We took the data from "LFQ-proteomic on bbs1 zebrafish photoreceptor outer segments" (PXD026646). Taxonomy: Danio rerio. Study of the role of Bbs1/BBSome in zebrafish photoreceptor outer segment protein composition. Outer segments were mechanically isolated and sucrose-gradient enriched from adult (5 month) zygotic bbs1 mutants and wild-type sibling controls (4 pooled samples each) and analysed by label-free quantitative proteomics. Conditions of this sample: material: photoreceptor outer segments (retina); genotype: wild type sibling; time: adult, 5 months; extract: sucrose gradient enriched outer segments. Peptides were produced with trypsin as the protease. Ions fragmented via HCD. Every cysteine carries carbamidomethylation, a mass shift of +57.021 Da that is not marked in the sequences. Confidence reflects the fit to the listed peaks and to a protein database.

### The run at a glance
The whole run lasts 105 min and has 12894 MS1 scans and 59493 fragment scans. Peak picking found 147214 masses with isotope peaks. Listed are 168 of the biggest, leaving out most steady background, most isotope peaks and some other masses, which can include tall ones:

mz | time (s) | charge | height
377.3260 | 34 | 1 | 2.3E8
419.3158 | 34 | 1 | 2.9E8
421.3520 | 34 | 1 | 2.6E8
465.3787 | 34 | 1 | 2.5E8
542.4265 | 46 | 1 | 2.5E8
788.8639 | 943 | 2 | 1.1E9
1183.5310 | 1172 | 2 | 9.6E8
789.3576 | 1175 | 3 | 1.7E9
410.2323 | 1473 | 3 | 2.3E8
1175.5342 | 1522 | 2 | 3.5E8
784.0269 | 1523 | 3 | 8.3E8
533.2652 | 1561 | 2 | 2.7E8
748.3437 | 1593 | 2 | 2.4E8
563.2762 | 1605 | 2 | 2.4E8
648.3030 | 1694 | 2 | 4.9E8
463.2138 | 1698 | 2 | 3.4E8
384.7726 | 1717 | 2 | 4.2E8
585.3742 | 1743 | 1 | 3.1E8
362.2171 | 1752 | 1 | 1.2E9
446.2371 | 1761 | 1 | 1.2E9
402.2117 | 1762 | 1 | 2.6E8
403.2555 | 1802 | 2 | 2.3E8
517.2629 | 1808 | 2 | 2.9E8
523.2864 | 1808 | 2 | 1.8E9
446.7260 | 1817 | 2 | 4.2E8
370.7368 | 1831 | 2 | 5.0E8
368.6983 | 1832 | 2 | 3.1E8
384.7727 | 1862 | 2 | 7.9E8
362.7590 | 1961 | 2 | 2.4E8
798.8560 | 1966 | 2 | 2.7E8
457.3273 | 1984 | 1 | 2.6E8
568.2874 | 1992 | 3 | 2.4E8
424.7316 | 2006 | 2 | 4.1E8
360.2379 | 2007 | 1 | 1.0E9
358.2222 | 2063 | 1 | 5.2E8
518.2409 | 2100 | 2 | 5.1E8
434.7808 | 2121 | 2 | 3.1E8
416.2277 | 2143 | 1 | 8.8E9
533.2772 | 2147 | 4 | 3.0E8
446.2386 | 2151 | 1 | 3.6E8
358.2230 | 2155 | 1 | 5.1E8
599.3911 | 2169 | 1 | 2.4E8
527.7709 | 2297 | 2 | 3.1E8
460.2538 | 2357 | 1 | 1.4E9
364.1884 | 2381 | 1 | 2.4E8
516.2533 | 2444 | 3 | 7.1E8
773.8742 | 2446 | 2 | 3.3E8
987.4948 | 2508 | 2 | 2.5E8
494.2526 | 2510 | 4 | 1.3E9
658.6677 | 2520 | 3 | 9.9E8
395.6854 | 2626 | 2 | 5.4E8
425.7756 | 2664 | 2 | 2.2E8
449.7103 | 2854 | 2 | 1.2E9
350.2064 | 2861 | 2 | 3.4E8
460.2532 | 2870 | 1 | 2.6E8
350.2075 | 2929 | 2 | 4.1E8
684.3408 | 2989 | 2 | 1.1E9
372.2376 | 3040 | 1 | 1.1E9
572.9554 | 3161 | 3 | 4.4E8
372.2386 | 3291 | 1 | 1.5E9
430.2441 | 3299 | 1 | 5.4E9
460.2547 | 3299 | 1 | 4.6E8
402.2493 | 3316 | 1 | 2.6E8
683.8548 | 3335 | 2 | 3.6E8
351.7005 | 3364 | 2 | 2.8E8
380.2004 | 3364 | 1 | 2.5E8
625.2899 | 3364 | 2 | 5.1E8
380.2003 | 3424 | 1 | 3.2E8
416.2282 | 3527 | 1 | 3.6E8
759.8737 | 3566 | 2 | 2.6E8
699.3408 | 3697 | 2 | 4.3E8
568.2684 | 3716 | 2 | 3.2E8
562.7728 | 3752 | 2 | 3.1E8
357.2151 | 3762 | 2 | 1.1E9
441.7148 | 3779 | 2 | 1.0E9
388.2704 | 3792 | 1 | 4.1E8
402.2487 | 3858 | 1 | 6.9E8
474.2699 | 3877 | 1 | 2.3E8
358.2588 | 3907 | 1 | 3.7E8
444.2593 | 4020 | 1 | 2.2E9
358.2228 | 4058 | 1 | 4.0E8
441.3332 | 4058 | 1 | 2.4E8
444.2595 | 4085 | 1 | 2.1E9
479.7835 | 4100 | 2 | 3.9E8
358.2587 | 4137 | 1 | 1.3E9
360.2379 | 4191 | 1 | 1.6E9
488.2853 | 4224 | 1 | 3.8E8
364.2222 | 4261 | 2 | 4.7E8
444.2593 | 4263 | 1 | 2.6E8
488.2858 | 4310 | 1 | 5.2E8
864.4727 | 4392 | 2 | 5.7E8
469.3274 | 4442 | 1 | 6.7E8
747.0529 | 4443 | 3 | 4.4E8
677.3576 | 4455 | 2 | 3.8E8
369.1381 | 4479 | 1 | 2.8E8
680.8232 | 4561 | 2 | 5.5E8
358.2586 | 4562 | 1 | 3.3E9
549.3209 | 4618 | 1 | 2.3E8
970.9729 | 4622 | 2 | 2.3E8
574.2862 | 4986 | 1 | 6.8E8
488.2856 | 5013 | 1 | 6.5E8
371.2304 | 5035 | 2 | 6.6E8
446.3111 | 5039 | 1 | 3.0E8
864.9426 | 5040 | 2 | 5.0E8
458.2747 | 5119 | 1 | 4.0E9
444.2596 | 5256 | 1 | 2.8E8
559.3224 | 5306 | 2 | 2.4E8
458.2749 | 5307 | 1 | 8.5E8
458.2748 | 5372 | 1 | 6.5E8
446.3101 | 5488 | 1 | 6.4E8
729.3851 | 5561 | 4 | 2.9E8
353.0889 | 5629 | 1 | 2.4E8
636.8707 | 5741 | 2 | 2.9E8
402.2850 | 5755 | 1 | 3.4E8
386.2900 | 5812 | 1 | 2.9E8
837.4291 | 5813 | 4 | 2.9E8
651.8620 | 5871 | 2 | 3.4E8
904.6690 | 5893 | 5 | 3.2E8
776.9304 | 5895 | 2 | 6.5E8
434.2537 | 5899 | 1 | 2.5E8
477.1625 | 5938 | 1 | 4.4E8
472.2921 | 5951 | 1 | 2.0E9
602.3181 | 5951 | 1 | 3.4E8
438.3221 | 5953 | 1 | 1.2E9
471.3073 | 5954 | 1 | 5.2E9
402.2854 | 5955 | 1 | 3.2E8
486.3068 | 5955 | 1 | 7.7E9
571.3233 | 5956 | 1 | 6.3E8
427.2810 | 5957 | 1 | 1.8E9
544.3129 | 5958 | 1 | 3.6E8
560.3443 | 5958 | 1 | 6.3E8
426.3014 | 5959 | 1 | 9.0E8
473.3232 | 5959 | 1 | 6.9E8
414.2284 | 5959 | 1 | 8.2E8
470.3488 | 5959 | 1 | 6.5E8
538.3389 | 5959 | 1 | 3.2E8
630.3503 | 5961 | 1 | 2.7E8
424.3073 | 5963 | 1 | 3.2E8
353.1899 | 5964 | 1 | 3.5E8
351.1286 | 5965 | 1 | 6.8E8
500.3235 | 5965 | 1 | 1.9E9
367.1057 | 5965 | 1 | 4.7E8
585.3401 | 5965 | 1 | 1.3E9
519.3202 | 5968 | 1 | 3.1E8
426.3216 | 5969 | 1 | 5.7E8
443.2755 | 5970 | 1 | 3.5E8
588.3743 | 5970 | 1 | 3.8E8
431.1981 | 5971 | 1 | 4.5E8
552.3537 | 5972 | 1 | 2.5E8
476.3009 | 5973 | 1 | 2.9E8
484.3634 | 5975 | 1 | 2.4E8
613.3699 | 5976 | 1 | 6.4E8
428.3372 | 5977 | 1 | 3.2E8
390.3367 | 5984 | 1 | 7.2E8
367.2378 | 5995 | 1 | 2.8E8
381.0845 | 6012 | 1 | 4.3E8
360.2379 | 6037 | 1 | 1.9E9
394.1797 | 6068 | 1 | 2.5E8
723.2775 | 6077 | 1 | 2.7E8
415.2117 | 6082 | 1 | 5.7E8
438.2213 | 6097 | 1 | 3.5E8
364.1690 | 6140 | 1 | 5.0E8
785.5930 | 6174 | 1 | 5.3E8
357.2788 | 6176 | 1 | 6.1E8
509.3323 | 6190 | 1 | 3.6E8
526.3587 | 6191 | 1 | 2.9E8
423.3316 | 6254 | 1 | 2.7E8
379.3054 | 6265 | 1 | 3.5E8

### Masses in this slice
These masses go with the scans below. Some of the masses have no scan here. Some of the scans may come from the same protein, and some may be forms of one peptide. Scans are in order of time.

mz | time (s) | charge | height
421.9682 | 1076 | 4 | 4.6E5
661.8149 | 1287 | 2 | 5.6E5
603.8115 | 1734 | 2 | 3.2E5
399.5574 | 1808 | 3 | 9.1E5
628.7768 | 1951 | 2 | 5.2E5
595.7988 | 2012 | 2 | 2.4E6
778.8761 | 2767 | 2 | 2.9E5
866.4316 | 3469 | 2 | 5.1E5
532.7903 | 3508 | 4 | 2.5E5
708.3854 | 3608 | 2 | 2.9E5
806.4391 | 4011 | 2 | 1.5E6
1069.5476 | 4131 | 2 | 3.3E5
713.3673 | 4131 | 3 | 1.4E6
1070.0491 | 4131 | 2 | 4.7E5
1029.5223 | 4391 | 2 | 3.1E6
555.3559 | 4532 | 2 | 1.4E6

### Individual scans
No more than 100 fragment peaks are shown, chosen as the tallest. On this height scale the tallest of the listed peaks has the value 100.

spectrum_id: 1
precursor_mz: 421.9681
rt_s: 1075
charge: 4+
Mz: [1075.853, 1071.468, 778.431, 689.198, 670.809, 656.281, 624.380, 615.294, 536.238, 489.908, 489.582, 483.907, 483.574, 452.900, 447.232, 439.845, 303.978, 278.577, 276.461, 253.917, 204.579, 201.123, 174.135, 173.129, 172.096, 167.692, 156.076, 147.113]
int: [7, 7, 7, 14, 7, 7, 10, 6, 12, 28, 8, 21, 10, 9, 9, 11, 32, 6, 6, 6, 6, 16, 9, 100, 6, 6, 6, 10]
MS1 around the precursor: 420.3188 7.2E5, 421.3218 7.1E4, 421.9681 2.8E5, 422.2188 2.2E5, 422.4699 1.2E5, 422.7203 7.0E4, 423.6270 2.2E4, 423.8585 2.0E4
Leading candidate: no confident match

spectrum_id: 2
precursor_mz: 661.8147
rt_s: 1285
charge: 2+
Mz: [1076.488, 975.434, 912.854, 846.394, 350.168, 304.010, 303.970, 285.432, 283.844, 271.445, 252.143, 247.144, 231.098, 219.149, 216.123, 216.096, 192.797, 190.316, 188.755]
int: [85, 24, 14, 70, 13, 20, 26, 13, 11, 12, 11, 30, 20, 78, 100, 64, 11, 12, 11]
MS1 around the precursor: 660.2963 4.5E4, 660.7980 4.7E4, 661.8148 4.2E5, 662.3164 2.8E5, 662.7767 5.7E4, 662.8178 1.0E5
Leading candidate: VFTEGEQEQQK
Estimated confidence: good, 90%
Next best: n/a
From: Neural cell adhesion molecule 1b isoform X7 (ncam1b, A0A8M2B3H7)
Fragment ions: {"846.394": "y7+", "975.434": "y8+", "1076.488": "y9+", "247.144": "b2+", "219.149": "a2+", "231.098": "int(TE)"}

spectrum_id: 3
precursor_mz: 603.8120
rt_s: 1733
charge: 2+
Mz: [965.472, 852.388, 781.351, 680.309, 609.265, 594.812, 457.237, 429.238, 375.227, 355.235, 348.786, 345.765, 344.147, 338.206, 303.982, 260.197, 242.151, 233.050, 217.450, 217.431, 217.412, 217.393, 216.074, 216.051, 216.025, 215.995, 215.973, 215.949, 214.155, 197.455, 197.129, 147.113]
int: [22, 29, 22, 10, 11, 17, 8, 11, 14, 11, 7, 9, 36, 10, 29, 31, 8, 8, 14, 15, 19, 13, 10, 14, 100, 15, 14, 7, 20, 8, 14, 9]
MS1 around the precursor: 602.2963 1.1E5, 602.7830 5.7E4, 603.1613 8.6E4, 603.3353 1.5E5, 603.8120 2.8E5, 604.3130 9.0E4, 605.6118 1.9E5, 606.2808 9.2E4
Leading candidate: QLLATASCSQK
Estimated confidence: firm, 99%
Next best: n/a
From: Adenylyl cyclase-associated protein (cap1, Q6YBS2)
Fragment ions: {"147.113": "y1+", "609.265": "y5+", "680.309": "y6+", "781.351": "y7+", "852.388": "y8+", "965.472": "y9+", "242.151": "b2+", "355.235": "b3+", "338.206": "b3-NH3+", "214.155": "a2+", "594.812": "precursor-H2O++"}

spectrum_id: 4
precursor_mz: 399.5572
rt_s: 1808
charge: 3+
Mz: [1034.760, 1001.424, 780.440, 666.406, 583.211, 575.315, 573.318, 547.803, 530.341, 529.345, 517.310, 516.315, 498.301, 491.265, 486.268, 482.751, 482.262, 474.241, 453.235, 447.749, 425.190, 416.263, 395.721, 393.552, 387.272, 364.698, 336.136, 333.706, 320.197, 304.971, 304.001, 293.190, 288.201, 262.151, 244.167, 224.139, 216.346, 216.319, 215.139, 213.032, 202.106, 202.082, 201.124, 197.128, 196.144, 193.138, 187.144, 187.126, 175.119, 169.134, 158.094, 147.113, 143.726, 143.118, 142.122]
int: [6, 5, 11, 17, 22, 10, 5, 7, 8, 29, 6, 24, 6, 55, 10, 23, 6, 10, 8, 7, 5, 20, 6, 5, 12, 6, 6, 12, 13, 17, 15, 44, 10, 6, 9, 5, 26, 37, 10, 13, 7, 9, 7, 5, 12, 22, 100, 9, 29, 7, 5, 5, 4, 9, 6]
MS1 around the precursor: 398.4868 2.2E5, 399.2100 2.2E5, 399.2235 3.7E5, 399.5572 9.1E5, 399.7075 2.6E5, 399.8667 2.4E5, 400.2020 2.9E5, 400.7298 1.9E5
Leading candidate: TLSNNHLQIR at M+1
Estimated confidence: firm, 99%
Next best: n/a
From: Neural cell adhesion molecule 1b isoform X7 (ncam1b, A0A8M2B3H7)
Fragment ions: {"175.119": "y1+", "288.201": "y2+", "416.263": "y3+", "529.345": "y4+", "666.406": "y5+", "333.706": "y5++", "780.440": "y6+", "447.749": "y7++", "491.265": "y8++", "547.803": "y9++", "215.139": "b2+", "158.094": "y1-NH3+", "482.262": "y8-H2O++", "482.751": "y8-NH3++", "197.128": "b2-H2O+", "187.144": "a2+", "393.552": "precursor-NH3+++", "201.124": "int(LS)", "202.082": "int(SN)"}

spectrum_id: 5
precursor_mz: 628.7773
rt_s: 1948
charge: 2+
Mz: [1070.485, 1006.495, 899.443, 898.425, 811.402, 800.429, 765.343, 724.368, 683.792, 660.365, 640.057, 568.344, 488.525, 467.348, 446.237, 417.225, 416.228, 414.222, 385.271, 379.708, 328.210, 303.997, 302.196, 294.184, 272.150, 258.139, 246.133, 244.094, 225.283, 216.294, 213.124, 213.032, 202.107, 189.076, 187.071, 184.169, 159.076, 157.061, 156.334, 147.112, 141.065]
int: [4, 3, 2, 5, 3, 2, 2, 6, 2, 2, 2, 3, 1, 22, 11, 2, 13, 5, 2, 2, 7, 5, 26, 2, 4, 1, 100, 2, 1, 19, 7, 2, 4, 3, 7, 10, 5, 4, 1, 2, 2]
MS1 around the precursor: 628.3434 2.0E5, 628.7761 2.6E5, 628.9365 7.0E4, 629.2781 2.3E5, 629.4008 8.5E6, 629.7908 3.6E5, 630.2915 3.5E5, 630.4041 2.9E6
Leading candidate: GEGDSSPSM(ox)VFK
Estimated confidence: good, 90%
Next best: n/a
From: Neural cell adhesion molecule 1b isoform X7 (ncam1b, A0A8M2B3H7)
Fragment ions: {"147.112": "y1+", "294.184": "y2+", "724.368": "y6+", "811.402": "y7+", "898.425": "y8+", "1070.485": "y10+", "187.071": "b2+", "244.094": "b3+", "159.076": "a2+"}

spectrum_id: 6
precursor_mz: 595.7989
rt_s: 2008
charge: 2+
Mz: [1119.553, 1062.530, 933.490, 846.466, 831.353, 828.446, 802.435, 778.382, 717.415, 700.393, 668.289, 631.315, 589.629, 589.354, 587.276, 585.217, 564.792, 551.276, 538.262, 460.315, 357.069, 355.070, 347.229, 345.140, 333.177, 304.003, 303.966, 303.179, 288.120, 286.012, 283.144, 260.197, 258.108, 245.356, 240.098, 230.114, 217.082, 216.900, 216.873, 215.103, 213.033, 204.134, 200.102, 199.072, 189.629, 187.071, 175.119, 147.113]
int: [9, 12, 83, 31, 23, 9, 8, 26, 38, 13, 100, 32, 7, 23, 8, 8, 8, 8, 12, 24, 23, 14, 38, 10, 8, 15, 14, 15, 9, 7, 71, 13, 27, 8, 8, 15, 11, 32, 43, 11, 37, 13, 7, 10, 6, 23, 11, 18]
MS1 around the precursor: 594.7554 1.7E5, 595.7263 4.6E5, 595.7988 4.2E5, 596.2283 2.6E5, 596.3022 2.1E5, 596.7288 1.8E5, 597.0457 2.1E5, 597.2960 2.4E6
Leading candidate: AGESEQELSLK
Estimated confidence: firm, 99%
Next best: n/a
From: Neural cell adhesion molecule 1b isoform X7 (ncam1b, A0A8M2B3H7)
Fragment ions: {"147.113": "y1+", "260.197": "y2+", "347.229": "y3+", "460.315": "y4+", "589.354": "y5+", "717.415": "y6+", "933.490": "y8+", "1062.530": "y9+", "1119.553": "y10+", "258.108": "b3+", "345.140": "b4+", "700.393": "y6-NH3+", "828.446": "y7-H2O+", "551.276": "y10-H2O++", "240.098": "b3-H2O+", "585.217": "b6-NH3+", "230.114": "a3+"}

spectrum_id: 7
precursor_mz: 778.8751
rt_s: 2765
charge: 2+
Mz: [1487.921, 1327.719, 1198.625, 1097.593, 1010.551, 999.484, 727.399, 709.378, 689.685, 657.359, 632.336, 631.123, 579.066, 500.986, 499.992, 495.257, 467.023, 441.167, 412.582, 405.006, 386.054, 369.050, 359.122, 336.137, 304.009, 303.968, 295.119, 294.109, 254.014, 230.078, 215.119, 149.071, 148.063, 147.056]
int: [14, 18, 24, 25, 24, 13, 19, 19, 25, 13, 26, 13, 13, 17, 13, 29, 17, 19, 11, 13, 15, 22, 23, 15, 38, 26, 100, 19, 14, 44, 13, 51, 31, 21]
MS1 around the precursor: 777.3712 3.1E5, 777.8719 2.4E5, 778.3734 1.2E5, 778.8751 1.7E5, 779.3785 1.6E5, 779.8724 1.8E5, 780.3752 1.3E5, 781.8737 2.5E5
Leading candidate: NDETSSTLTIYNAK
Estimated confidence: good, 90%
Next best: n/a
From: Neural cell adhesion molecule 1b isoform X7 (ncam1b, A0A8M2B3H7)
Fragment ions: {"495.257": "y4+", "709.378": "y6+", "1010.551": "y9+", "1097.593": "y10+", "1198.625": "y11+", "230.078": "b2+", "359.122": "b3+"}

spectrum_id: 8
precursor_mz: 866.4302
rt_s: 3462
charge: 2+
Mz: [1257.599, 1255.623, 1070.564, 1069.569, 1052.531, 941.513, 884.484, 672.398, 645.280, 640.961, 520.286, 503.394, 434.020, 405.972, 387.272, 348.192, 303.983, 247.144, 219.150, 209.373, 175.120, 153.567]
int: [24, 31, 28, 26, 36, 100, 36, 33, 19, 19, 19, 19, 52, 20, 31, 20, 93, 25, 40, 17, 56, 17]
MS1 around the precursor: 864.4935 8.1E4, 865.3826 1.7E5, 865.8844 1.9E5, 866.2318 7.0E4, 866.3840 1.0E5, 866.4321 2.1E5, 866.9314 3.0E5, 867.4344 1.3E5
Leading candidate: VFTEGEQGPDGEVLVR
Estimated confidence: firm, 99%
Next best: n/a
From: a variant or close relative of Neural cell adhesion molecule 1b isoform X7 (ncam1b, A0A8M2B3H7)
Fragment ions: {"175.120": "y1+", "387.272": "y3+", "672.398": "y6+", "884.484": "y8+", "941.513": "y9+", "1069.569": "y10+", "1255.623": "y12+", "247.144": "b2+", "348.192": "b3+", "1052.531": "y10-NH3+", "645.280": "b6-H2O+", "219.150": "a2+", "1070.564": "y10+ iso1"}

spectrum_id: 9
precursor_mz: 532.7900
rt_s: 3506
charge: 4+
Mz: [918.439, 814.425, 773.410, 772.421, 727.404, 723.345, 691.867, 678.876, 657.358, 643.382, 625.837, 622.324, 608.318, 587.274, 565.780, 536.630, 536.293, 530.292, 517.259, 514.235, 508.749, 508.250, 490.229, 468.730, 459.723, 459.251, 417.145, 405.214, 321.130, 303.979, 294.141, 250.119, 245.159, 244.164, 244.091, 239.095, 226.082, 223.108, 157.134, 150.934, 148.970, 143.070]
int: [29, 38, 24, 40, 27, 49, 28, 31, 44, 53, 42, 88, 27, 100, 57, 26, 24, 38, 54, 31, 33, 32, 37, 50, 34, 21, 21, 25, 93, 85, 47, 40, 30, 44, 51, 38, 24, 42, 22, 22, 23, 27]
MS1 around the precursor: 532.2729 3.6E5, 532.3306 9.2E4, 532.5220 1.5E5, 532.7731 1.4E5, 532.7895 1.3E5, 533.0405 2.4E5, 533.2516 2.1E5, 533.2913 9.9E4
Leading candidate: TEHVREPSPPILEGTLQPK
Estimated confidence: good, 90%
Next best: n/a
From: Neural cell adhesion molecule 1b isoform X7 (ncam1b, A0A8M2B3H7)
Fragment ions: {"244.164": "y2+", "643.382": "y6+", "772.421": "y7+", "468.730": "b8++", "517.259": "b9++", "565.780": "b10++", "622.324": "b11++", "678.876": "b12++", "918.439": "b8-H2O+", "459.723": "b8-H2O++", "508.250": "b9-H2O++", "508.749": "b9-NH3++"}

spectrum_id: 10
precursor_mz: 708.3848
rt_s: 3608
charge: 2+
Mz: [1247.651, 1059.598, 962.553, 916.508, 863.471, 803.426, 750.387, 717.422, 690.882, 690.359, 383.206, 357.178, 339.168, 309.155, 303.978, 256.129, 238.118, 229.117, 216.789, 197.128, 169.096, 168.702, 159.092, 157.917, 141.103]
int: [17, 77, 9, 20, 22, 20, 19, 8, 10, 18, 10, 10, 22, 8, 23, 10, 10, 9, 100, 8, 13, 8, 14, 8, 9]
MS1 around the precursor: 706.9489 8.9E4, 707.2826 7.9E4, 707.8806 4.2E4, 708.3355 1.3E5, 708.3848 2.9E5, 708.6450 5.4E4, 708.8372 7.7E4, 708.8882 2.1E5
Leading candidate: PASTPVIFSGGQVR
Estimated confidence: good, 90%
Next best: n/a
From: Poly(RC)-binding protein 3 isoform X1 (pcbp3, A0A8M9Q4K7)
Fragment ions: {"750.387": "y7+", "863.471": "y8+", "962.553": "y9+", "1059.598": "y10+", "1247.651": "y12+", "169.096": "b2+", "256.129": "b3+", "357.178": "b4+", "238.118": "b3-H2O+", "339.168": "b4-H2O+", "141.103": "a2+", "197.128": "int(PV)"}

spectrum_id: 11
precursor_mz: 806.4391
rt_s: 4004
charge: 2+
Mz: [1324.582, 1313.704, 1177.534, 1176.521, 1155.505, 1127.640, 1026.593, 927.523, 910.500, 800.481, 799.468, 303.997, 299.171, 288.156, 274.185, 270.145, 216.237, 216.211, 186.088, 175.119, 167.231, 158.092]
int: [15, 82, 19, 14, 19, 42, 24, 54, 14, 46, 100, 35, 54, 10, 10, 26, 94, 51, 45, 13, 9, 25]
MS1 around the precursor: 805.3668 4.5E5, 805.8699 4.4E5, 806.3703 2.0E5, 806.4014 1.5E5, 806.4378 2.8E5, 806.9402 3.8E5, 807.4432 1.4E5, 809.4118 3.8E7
Leading candidate: NAIGETVQPVSLEVR
Estimated confidence: firm, 99%
Next best: n/a
From: Neural cell adhesion molecule 1b isoform X7 (ncam1b, A0A8M2B3H7)
Fragment ions: {"175.119": "y1+", "274.185": "y2+", "799.468": "y7+", "927.523": "y8+", "1026.593": "y9+", "1127.640": "y10+", "1313.704": "y12+", "186.088": "b2+", "299.171": "b3+", "910.500": "y8-NH3+", "158.092": "a2+"}

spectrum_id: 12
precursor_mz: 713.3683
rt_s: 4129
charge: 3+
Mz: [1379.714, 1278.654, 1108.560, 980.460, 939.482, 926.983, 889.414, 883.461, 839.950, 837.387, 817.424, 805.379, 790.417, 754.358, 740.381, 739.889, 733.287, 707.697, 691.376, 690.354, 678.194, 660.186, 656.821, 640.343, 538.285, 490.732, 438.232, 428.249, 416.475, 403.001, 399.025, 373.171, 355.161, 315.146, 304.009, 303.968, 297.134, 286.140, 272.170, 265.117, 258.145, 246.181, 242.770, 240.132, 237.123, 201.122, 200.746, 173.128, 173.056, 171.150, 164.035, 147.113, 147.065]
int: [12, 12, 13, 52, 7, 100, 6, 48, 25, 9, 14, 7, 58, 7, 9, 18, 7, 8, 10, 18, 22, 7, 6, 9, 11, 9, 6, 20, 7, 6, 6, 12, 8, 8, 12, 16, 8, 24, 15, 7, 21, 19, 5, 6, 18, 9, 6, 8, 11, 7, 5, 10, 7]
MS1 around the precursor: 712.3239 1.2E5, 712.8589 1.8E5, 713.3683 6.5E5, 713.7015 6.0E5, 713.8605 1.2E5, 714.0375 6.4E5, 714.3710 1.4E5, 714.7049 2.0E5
Leading candidate: DGLSSVTVTGLKPETDYEVK
Estimated confidence: firm, 99%
Next best: n/a
From: Neural cell adhesion molecule 1b isoform X7 (ncam1b, A0A8M2B3H7)
Fragment ions: {"147.113": "y1+", "246.181": "y2+", "538.285": "y4+", "754.358": "y6+", "980.460": "y8+", "490.732": "y8++", "1108.560": "y9+", "1278.654": "y11+", "1379.714": "y12+", "690.354": "y12++", "739.889": "y13++", "790.417": "y14++", "839.950": "y15++", "883.461": "y16++", "926.983": "y17++", "173.056": "b2+", "286.140": "b3+", "373.171": "b4+", "355.161": "b4-H2O+", "258.145": "a3+", "707.697": "precursor-NH3+++", "173.128": "int(LS-CO)", "201.122": "int(LS)"}

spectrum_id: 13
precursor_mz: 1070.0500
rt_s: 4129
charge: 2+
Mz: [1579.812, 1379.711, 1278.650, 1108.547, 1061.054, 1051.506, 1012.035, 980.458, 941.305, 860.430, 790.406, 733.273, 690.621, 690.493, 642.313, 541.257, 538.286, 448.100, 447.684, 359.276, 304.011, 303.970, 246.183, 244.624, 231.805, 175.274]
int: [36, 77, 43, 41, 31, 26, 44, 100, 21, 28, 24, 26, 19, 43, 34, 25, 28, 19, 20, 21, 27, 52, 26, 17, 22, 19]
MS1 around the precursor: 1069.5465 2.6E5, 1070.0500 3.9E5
Leading candidate: DGLSSVTVTGLKPETDYEVK at M+1
Estimated confidence: good, 90%
Next best: n/a
From: Neural cell adhesion molecule 1b isoform X7 (ncam1b, A0A8M2B3H7)
Fragment ions: {"246.183": "y2+", "538.286": "y4+", "980.458": "y8+", "1108.547": "y9+", "1278.650": "y11+", "1379.711": "y12+", "1579.812": "y14+", "790.406": "y14++", "1012.035": "y19++", "860.430": "b9+", "541.257": "b6-H2O+", "642.313": "b7-H2O+", "1061.054": "precursor-NH3++"}

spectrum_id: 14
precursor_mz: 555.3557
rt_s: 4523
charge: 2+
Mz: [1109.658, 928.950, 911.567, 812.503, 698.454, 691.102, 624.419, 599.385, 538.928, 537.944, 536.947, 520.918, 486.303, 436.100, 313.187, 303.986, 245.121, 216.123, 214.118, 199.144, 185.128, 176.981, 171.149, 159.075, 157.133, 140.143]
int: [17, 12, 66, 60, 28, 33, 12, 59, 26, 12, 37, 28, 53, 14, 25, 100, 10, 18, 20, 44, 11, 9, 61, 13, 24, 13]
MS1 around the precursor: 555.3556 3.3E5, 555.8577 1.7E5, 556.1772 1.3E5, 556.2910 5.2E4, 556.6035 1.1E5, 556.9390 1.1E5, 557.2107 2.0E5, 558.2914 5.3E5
Leading candidate: VVVNVLPTIR
Estimated confidence: firm, 99%
Next best: n/a
From: Neural cell adhesion molecule 1b isoform X7 (ncam1b, A0A8M2B3H7)
Fragment ions: {"486.303": "y4+", "599.385": "y5+", "698.454": "y6+", "812.503": "y7+", "911.567": "y8+", "199.144": "b2+", "624.419": "b6+", "171.149": "a2+", "214.118": "int(VN)", "313.187": "int(VVN)"}

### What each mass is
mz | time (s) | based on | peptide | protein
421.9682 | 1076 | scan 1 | unknown | -
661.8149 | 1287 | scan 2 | VFTEGEQEQQK | ncam1b
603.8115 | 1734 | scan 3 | QLLATASCSQK | cap1
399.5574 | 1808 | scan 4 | TLSNNHLQIR at M+1 | ncam1b
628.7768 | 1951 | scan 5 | GEGDSSPSM(ox)VFK | ncam1b
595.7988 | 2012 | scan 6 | AGESEQELSLK | ncam1b
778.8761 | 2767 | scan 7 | NDETSSTLTIYNAK | ncam1b
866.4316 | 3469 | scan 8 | VFTEGEQGPDGEVLVR | a variant or close relative of ncam1b
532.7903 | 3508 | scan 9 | TEHVREPSPPILEGTLQPK | ncam1b
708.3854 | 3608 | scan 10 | PASTPVIFSGGQVR | pcbp3
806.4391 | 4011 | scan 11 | NAIGETVQPVSLEVR | ncam1b
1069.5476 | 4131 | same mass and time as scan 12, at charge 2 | DGLSSVTVTGLKPETDYEVK | ncam1b
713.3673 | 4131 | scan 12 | DGLSSVTVTGLKPETDYEVK | ncam1b
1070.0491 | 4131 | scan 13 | DGLSSVTVTGLKPETDYEVK at M+1 | ncam1b
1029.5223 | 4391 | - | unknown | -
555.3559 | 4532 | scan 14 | VVVNVLPTIR | ncam1b

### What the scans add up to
- Scans 2, 4, 5, 6, 7, 8, 9, 11, 12, 13 and 14: 10 peptides of Neural cell adhesion molecule 1b isoform X7 (ncam1b, A0A8M2B3H7) or of its close relatives.